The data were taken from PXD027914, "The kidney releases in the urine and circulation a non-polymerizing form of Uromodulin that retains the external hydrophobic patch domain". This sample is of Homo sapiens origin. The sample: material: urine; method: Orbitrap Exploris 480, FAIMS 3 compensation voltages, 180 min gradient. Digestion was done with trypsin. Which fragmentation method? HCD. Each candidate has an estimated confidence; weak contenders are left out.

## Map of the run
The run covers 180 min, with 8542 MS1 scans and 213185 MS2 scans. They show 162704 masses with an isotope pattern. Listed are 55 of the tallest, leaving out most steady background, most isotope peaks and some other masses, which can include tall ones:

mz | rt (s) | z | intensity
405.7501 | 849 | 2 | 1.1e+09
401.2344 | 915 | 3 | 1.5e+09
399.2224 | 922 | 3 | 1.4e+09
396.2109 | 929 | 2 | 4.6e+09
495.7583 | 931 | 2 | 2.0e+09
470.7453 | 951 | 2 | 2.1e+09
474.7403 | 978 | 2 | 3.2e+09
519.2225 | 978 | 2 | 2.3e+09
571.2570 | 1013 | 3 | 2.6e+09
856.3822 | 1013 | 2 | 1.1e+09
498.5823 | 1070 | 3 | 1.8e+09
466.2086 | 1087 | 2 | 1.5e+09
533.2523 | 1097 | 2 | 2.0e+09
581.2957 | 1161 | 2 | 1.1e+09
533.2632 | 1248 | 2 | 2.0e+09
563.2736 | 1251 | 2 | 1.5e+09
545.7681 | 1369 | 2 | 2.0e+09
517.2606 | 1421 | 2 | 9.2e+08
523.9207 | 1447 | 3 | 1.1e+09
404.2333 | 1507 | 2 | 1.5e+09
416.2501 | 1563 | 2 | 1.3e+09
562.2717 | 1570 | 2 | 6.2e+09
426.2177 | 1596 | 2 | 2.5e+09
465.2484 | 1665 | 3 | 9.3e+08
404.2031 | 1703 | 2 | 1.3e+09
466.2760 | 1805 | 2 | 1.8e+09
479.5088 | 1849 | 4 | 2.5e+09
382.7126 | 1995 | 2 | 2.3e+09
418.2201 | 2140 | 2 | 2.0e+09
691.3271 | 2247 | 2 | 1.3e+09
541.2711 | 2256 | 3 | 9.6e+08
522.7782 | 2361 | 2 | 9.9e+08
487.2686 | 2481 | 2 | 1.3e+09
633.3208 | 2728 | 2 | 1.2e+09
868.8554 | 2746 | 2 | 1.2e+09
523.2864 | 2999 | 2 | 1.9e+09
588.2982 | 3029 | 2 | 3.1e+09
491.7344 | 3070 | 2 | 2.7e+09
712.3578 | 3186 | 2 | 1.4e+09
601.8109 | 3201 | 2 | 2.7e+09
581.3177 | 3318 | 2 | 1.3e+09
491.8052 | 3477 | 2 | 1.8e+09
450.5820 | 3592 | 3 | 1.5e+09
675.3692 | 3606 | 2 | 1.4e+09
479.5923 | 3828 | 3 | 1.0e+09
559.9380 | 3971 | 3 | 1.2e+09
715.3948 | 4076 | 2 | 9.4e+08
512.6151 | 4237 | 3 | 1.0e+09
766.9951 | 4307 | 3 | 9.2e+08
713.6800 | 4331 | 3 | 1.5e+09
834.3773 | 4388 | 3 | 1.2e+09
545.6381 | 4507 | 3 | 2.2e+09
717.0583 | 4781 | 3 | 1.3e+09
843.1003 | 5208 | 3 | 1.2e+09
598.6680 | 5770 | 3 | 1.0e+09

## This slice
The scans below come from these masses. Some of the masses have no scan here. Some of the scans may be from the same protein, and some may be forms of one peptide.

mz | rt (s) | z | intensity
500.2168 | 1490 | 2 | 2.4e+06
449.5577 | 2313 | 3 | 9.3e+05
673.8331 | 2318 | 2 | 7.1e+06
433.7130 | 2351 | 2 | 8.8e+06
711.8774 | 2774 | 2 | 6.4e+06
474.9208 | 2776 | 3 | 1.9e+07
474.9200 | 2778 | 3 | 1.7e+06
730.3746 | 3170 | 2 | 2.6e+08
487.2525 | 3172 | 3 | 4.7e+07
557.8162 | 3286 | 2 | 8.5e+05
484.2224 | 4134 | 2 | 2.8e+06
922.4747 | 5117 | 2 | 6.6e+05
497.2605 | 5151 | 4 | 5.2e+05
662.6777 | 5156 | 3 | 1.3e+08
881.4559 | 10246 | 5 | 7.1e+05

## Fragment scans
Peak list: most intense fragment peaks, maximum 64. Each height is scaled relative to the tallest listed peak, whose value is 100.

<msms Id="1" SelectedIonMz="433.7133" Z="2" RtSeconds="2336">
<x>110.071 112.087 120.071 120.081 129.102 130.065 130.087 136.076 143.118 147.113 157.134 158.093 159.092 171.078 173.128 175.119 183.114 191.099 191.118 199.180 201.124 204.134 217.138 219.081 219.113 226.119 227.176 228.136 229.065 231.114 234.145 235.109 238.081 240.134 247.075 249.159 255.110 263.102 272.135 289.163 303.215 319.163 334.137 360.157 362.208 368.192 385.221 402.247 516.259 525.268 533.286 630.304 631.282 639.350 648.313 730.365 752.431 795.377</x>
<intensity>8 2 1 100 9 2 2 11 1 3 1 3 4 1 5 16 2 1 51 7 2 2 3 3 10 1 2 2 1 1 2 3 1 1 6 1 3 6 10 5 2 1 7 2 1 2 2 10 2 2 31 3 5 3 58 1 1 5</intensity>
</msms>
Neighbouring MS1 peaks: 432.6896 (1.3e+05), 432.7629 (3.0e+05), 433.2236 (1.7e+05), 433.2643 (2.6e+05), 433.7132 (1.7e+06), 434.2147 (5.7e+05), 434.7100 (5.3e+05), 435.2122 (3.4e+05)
Peak labels: 175.119 is y1 | 289.163 is y2 | 402.247 is y3 | 533.286 is y4 | 648.313 is y5 | 795.377 is y6 | 219.113 is b2 | 334.137 is b3 | 158.093 is y1-NH3 | 272.135 is y2-NH3 | 385.221 is y3-NH3 | 516.259 is y4-NH3 | 630.304 is y5-H2O | 631.282 is y5-NH3 | 191.118 is a2 | 219.081 is int(DM-CO) | 228.136 is int(IN) | 235.109 is int(FD-CO) | 247.075 is int(DM) | 263.102 is int(FD) | 360.157 is int(DMI) | 112.087 is immonium R-NH3 | 120.081 is immonium F
Putative peptide: AFDMINR - 0.99
Protein: Probable serine carboxypeptidase CPVL (CPVL, Q9H3G5)

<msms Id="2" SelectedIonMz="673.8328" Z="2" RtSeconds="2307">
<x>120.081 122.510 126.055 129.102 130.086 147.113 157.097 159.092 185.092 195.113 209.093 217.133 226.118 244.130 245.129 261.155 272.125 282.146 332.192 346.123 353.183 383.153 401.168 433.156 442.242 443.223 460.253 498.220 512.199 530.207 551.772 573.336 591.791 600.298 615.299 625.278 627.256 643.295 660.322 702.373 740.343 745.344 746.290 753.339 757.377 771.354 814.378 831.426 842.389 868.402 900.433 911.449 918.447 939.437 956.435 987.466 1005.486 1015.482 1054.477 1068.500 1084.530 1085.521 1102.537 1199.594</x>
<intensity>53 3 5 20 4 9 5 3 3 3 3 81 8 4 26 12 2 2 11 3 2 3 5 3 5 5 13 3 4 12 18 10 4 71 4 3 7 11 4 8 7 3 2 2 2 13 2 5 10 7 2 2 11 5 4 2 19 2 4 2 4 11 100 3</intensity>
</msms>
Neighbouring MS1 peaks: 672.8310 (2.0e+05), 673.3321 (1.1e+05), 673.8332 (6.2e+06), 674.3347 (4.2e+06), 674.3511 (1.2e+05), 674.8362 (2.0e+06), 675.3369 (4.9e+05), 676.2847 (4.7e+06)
Peak labels: 147.113 is y1 | 261.155 is y2 | 332.192 is y3 | 460.253 is y4 | 573.336 is y5 | 702.373 is y6 | 831.426 is y7 | 918.447 is y8 | 1005.486 is y9 | 1102.537 is y10 | 551.772 is y10²⁺ | 1199.594 is y11 | 600.298 is y11²⁺ | 245.129 is b2 | 1015.482 is b9 | 129.102 is y1-H2O | 130.086 is y1-NH3 | 244.130 is y2-NH3 | 442.242 is y4-H2O | 443.223 is y4-NH3 | 900.433 is y8-H2O | 987.466 is y9-H2O | 1084.530 is y10-H2O | 1085.521 is y10-NH3 | 591.791 is y11-NH3²⁺ | 1068.500 is b10-H2O | 217.133 is a2 | 157.097 is int(PS-CO) | 185.092 is int(PS) | 195.113 is int(PP) | 272.125 is int(PSS) | 282.146 is int(PPS) | 346.123 is int(SEE) | 401.168 is int(PSSE) | 433.156 is int(SSEE) | 498.220 is int(PPSSE) | 530.207 is int(PSSEE) | 643.295 is int(PSSEEL) | 120.081 is immonium F
Putative peptide: FPPSSEELQANK - 0.99
Protein: Immunoglobulin lambda constant 2 (IGLC2, P0DOY2) (or a close relative)

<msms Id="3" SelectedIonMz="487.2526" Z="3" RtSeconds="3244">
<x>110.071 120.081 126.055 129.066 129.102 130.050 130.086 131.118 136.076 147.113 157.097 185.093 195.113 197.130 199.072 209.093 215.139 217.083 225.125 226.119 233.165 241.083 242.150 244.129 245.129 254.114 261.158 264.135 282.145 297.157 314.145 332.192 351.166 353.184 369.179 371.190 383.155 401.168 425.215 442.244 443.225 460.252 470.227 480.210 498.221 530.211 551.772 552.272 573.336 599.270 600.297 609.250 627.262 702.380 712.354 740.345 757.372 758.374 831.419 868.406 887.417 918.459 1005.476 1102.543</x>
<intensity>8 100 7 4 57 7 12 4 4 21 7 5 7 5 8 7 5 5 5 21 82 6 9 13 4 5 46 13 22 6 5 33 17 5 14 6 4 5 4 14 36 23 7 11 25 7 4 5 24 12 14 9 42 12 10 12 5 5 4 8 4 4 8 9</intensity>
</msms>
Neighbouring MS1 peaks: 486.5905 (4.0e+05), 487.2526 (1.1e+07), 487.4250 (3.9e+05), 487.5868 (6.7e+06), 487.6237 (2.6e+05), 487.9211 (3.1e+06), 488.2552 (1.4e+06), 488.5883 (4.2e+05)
Relative to scan 2, the neutral mass is about 113.08 Da heavier. The peaks in common include that scan's y5, y6, y7, y8, y9, y10, y10²⁺ and y11²⁺.
Peak labels: 147.113 is y1 | 332.192 is y3 | 460.252 is y4 | 573.336 is y5 | 702.380 is y6 | 831.419 is y7 | 918.459 is y8 | 1005.476 is y9 | 1102.543 is y10 | 551.772 is y10²⁺ | 600.297 is y11²⁺ | 261.158 is b2 | 758.374 is b7 | 887.417 is b8 | 129.102 is y1-H2O | 130.086 is y1-NH3 | 244.129 is y2-NH3 | 442.244 is y4-H2O | 443.225 is y4-NH3 | 233.165 is a2 | 157.097 is int(PS-CO) | 185.093 is int(PS) | 195.113 is int(PP) | 199.072 is int(SE-H2O) | 217.083 is int(SE) | 242.150 is int(LQ) | 245.129 is int(FP) | 264.135 is int(PPS-H2O) | 282.145 is int(PPS) | 314.145 is int(QAN) | 353.184 is int(ELQ-H2O) | 369.179 is int(PPSS) | 371.190 is int(ELQ) | 401.168 is int(PSSE) | 498.221 is int(PPSSE) | 530.211 is int(PSSEE) | 627.262 is int(PPSSEE) | 120.081 is immonium F | 552.272 is y10²⁺ isotope
Putative peptide: LFPPSSEELQANK - 0.99
Protein: Immunoglobulin lambda constant 2 (IGLC2, P0DOY2) (or a close relative)

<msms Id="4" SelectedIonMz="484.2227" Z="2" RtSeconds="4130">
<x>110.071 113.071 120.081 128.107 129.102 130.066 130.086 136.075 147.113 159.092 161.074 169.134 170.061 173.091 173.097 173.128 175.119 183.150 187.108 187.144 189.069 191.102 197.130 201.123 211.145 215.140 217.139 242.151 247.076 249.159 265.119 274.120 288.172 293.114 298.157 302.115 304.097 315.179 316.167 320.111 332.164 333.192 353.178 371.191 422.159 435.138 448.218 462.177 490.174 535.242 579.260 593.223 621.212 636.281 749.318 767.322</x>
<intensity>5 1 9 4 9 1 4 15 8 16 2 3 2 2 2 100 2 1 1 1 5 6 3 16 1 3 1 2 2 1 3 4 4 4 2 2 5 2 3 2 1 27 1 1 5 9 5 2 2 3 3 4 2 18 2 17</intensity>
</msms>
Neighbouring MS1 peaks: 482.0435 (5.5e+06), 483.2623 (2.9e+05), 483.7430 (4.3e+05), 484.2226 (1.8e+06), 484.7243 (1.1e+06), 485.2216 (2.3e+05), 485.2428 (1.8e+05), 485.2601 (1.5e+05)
Peak labels: 147.113 is y1 | 333.192 is y2 | 448.218 is y3 | 579.260 is y4 | 636.281 is y5 | 767.322 is y6 | 201.123 is b2 | 332.164 is b3 | 129.102 is y1-H2O | 130.086 is y1-NH3 | 315.179 is y2-H2O | 316.167 is y2-NH3 | 749.318 is y6-H2O | 173.128 is a2 | 161.074 is int(MG-CO) | 189.069 is int(MG) | 247.076 is int(MD) | 274.120 is int(DW-CO) | 302.115 is int(DW) | 304.097 is int(GMD) | 320.111 is int(MGM) | 435.138 is int(MGMD) | 490.174 is int(GMDW) | 159.092 is immonium W
Putative peptide: SLMGMDWK - 0.99
Protein: Probable serine carboxypeptidase CPVL (CPVL, Q9H3G5)

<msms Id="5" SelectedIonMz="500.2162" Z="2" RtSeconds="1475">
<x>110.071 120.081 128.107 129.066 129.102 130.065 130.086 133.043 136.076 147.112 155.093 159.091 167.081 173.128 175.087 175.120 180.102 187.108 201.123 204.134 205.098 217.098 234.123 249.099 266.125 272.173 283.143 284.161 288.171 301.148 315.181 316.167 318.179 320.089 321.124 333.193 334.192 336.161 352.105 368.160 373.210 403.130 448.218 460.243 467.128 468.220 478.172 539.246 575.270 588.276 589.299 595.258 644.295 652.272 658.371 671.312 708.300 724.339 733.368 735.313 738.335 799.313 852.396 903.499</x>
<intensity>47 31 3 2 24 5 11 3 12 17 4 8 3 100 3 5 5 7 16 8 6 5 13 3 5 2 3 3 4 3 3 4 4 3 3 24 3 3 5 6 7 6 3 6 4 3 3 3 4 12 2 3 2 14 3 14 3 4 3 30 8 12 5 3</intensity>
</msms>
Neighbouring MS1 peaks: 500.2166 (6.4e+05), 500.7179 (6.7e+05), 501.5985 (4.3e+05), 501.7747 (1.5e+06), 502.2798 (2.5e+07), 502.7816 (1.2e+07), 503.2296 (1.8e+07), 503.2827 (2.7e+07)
Against scan 4, the neutral mass is about 31.99 Da heavier. Recurring here: scan 4's b2, y1, y2 and y3. Shifted by that mass: scan 4's y6 to 799.313.
Peak labels: 147.112 is y1 | 333.193 is y2 | 448.218 is y3 | 595.258 is y4 | 652.272 is y5 | 799.313 is y6 | 201.123 is b2 | 129.102 is y1-H2O | 130.086 is y1-NH3 | 315.181 is y2-H2O | 316.167 is y2-NH3 | 588.276 is y5-CH4SO | 735.313 is y6-CH4SO | 284.161 is b3-CH4SO | 173.128 is a2 | 468.220 is prec-CH4SO²⁺ | 320.089 is int(GM(+15.99)D) | 467.128 is int(M(+15.99)GM(+15.99)D) | 159.091 is immonium W
Putative peptide: SLM(+15.99)GM(+15.99)DWK - 0.99
Protein: Probable serine carboxypeptidase CPVL (CPVL, Q9H3G5)

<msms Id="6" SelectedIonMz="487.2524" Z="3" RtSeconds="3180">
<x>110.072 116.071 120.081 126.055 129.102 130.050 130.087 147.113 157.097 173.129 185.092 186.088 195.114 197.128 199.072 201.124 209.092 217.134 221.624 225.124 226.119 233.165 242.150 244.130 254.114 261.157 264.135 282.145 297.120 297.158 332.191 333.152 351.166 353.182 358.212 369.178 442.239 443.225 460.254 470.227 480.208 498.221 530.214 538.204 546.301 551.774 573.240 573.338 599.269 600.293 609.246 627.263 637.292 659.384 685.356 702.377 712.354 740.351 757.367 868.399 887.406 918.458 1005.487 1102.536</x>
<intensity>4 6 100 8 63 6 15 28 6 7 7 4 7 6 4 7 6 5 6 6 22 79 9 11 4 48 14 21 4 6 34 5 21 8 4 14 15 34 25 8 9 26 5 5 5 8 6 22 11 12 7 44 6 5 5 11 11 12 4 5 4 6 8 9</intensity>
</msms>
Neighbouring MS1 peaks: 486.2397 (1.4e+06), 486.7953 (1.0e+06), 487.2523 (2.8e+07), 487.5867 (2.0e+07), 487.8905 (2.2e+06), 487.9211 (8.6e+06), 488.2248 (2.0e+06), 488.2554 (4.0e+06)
The same precursor as scan 3. The peaks in common include that scan's y4, y5, y6, y8, y9, y10, y10²⁺ and y11²⁺.
Peak labels: 147.113 is y1 | 332.191 is y3 | 460.254 is y4 | 573.338 is y5 | 702.377 is y6 | 918.458 is y8 | 1005.487 is y9 | 1102.536 is y10 | 551.774 is y10²⁺ | 600.293 is y11²⁺ | 261.157 is b2 | 358.212 is b3 | 887.406 is b8 | 129.102 is y1-H2O | 130.087 is y1-NH3 | 244.130 is y2-NH3 | 442.239 is y4-H2O | 443.225 is y4-NH3 | 685.356 is y6-NH3 | 740.351 is b7-H2O | 233.165 is a2 | 157.097 is int(PS-CO) | 185.092 is int(PS) | 186.088 is int(AN) | 195.114 is int(PP) | 242.150 is int(LQ) | 264.135 is int(PPS-H2O) | 282.145 is int(PPS) | 369.178 is int(PPSS) | 498.221 is int(PPSSE) | 627.263 is int(PPSSEE) | 120.081 is immonium F
Putative peptide: LFPPSSEELQANK - 0.99
Protein: Immunoglobulin lambda constant 2 (IGLC2, P0DOY2) (or a close relative)

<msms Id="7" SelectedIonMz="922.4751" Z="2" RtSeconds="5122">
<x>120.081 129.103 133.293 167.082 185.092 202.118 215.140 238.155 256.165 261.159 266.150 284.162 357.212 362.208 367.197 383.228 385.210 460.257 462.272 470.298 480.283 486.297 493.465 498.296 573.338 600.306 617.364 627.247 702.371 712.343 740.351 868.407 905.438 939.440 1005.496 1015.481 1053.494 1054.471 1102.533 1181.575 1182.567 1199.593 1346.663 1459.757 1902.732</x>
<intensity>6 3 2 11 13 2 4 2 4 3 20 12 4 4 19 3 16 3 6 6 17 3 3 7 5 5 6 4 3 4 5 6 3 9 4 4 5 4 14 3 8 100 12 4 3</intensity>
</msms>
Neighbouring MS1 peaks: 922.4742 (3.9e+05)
Compared with scan 3, this peptide measures about 384.20 Da heavier. Recurring here: that scan's y4, y5, y6, y9, y10 and y11²⁺.
Peak labels: 261.159 is y2 | 460.257 is y4 | 573.338 is y5 | 702.371 is y6 | 1005.496 is y9 | 1102.533 is y10 | 1199.593 is y11 | 600.306 is y11²⁺ | 1346.663 is y12 | 1459.757 is y13 | 185.092 is b2 | 284.162 is b3 | 385.210 is b4 | 498.296 is b5 | 129.103 is y1-H2O | 1181.575 is y11-H2O | 1182.567 is y11-NH3 | 167.082 is b2-H2O | 266.150 is b3-H2O | 367.197 is b4-H2O | 480.283 is b5-H2O | 256.165 is a3 | 357.212 is a4 | 470.298 is a5 | 215.140 is int(TL) | 362.208 is int(TLF) | 120.081 is immonium F
Putative peptide: PSVTLFPPSSEELQANK - 0.99
Protein: Immunoglobulin lambda constant 2 (IGLC2, P0DOY2) (or a close relative)

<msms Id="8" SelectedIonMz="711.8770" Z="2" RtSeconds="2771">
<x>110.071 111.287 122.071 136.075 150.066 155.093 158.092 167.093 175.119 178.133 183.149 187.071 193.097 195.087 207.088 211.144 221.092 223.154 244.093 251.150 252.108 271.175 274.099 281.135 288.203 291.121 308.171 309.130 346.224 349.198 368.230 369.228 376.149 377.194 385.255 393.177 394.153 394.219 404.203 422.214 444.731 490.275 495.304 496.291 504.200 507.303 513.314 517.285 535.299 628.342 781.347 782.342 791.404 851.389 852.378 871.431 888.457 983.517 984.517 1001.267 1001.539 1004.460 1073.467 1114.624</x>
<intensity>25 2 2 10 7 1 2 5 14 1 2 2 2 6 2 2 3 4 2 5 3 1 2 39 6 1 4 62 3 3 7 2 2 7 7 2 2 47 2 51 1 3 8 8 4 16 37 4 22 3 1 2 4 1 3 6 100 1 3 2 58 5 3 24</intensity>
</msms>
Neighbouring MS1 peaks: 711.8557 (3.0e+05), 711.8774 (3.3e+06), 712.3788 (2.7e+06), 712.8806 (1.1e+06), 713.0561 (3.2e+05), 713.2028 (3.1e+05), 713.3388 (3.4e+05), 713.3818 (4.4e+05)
Peak labels: 175.119 is y1 | 288.203 is y2 | 385.255 is y3 | 513.314 is y4 | 628.342 is y5 | 791.404 is y6 | 888.457 is y7 | 444.731 is y7²⁺ | 1001.539 is y8 | 1114.624 is y9 | 309.130 is b4 | 422.214 is b5 | 535.299 is b6 | 158.092 is y1-NH3 | 271.175 is y2-NH3 | 368.230 is y3-NH3 | 495.304 is y4-H2O | 496.291 is y4-NH3 | 871.431 is y7-NH3 | 984.517 is y8-NH3 | 291.121 is b4-H2O | 404.203 is b5-H2O | 517.285 is b6-H2O | 281.135 is a4 | 394.219 is a5 | 507.303 is a6 | 167.093 is int(GH-CO) | 183.149 is int(LP-CO) | 195.087 is int(GH) | 211.144 is int(LP) | 223.154 is int(HI-CO) | 244.093 is int(DQ) | 251.150 is int(HI) | 252.108 is int(GGH) | 308.171 is int(GHI) | 376.149 is int(PYD) | 110.071 is immonium H | 136.075 is immonium Y
Putative peptide: GGGHILPYDQPLR - 0.99
Protein: Probable serine carboxypeptidase CPVL (CPVL, Q9H3G5)

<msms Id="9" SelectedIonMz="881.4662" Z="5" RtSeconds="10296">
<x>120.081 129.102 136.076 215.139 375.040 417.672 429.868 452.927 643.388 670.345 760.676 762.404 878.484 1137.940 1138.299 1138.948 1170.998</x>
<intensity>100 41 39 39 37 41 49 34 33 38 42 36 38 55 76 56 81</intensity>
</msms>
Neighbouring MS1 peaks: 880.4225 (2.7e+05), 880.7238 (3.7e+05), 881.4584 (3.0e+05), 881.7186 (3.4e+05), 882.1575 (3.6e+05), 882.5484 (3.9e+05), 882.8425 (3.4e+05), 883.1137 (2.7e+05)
Peak labels: none
Putative peptide: none found

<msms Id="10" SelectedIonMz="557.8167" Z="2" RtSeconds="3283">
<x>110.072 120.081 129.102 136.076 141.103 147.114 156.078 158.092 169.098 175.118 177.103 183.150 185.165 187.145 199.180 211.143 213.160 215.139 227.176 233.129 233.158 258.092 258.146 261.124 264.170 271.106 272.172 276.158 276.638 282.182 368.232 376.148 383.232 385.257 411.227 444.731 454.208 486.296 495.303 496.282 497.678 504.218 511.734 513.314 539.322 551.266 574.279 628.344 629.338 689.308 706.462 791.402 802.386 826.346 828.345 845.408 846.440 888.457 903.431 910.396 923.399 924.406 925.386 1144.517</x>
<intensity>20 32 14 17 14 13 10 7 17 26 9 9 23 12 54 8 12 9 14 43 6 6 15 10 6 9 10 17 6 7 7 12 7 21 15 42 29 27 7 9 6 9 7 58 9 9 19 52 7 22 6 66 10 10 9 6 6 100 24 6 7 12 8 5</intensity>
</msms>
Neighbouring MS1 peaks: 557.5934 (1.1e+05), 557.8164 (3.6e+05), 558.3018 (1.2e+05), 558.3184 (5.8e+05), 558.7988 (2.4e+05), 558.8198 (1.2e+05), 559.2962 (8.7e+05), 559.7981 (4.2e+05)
Relative to scan 8, this peptide measures about 308.12 Da lighter. The peaks in common include that scan's y1, y3, y4, y5, y6, y7 and y7²⁺. Moved by the same mass: that scan's b6 to 227.176 (b2 here).
Peak labels: 175.118 is y1 | 385.257 is y3 | 513.314 is y4 | 628.344 is y5 | 791.402 is y6 | 888.457 is y7 | 444.731 is y7²⁺ | 227.176 is b2 | 158.092 is y1-NH3 | 368.232 is y3-NH3 | 495.303 is y4-H2O | 496.282 is y4-NH3 | 199.180 is a2 | 183.150 is int(LP-CO) | 211.143 is int(LP) | 233.129 is int(PY-CO) | 261.124 is int(PY) | 376.148 is int(PYD) | 136.076 is immonium Y
Putative peptide: ILPYDQPLR - 0.99
Protein: Probable serine carboxypeptidase CPVL (CPVL, Q9H3G5)

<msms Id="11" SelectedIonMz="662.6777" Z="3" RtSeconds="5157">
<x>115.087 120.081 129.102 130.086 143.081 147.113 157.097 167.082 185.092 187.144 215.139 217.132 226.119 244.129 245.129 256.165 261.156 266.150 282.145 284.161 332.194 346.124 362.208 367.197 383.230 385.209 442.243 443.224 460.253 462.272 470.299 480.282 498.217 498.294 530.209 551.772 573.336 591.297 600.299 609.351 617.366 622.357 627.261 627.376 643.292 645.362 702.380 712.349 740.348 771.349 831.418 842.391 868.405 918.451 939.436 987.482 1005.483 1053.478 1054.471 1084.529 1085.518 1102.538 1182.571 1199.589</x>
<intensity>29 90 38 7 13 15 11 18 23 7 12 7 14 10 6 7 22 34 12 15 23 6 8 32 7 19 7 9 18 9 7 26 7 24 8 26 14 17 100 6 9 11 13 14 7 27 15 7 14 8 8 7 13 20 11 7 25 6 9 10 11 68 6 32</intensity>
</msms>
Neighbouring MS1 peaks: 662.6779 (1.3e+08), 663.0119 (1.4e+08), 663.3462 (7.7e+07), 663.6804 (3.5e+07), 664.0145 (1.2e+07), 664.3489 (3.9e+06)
Against scan 7, the neutral mass is about 142.08 Da heavier. Recurring here: scan 7's y2, y4, y5, y6, y9, y10, y11 and y11²⁺.
Peak labels: 147.113 is y1 | 261.156 is y2 | 332.194 is y3 | 460.253 is y4 | 573.336 is y5 | 702.380 is y6 | 831.418 is y7 | 918.451 is y8 | 1005.483 is y9 | 1102.538 is y10 | 551.772 is y10²⁺ | 1199.589 is y11 | 600.299 is y11²⁺ | 143.081 is b2 | 129.102 is y1-H2O | 130.086 is y1-NH3 | 244.129 is y2-NH3 | 442.243 is y4-H2O | 443.224 is y4-NH3 | 987.482 is y9-H2O | 1084.529 is y10-H2O | 1085.518 is y10-NH3 | 1182.571 is y11-NH3 | 591.297 is y11-H2O²⁺ | 622.357 is b7-H2O | 115.087 is a2 | 157.097 is int(PS-CO) | 167.082 is int(PS-H2O) | 185.092 is int(PS) | 187.144 is int(TL-CO) | 215.139 is int(TL) | 217.132 is int(FP-CO) | 245.129 is int(FP) | 266.150 is int(PSV-H2O) | 282.145 is int(PPS) | 284.161 is int(PSV) | 346.124 is int(SEE) | 362.208 is int(TLF) | 385.209 is int(PSVT) | 498.217 is int(PPSSE) | 498.294 is int(PSVTL) | 530.209 is int(PSSEE) | 627.261 is int(PPSSEE) | 643.292 is int(PSSEEL) | 645.362 is int(PSVTLF) | 120.081 is immonium F
Putative peptide: AAPSVTLFPPSSEELQANK - 0.99
Protein: Immunoglobulin lambda constant 2 (IGLC2, P0DOY2) (or a close relative)

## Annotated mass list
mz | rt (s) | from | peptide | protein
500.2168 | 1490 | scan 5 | SLM(+15.99)GM(+15.99)DWK | CPVL
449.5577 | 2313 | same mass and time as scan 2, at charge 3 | FPPSSEELQANK | IGLC2 (or a close relative)
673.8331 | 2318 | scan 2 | FPPSSEELQANK | IGLC2 (or a close relative)
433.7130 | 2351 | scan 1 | AFDMINR | CPVL
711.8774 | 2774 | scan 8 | GGGHILPYDQPLR | CPVL
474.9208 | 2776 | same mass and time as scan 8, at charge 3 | GGGHILPYDQPLR | CPVL
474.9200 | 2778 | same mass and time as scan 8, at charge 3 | GGGHILPYDQPLR | CPVL
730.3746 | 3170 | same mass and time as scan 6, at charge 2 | LFPPSSEELQANK | IGLC2 (or a close relative)
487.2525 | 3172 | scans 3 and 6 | LFPPSSEELQANK | IGLC2 (or a close relative)
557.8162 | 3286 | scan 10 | ILPYDQPLR | CPVL
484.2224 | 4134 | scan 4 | SLMGMDWK | CPVL
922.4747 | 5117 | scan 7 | PSVTLFPPSSEELQANK | IGLC2 (or a close relative)
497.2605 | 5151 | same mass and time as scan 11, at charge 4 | AAPSVTLFPPSSEELQANK | IGLC2 (or a close relative)
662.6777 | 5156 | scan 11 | AAPSVTLFPPSSEELQANK | IGLC2 (or a close relative)
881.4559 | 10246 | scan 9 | not assigned | -

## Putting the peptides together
- Scans 1, 4, 5, 8 and 10: 4 peptides of Probable serine carboxypeptidase CPVL (CPVL, Q9H3G5). These scans cover residues 399-406 and 445-464 of its 476 residues.
- Scans 2, 3, 6, 7 and 11: 4 peptides of Immunoglobulin lambda constant 2 (IGLC2, P0DOY2). These scans cover residues 5-23 of its 106 residues. Each could also come from a close relative.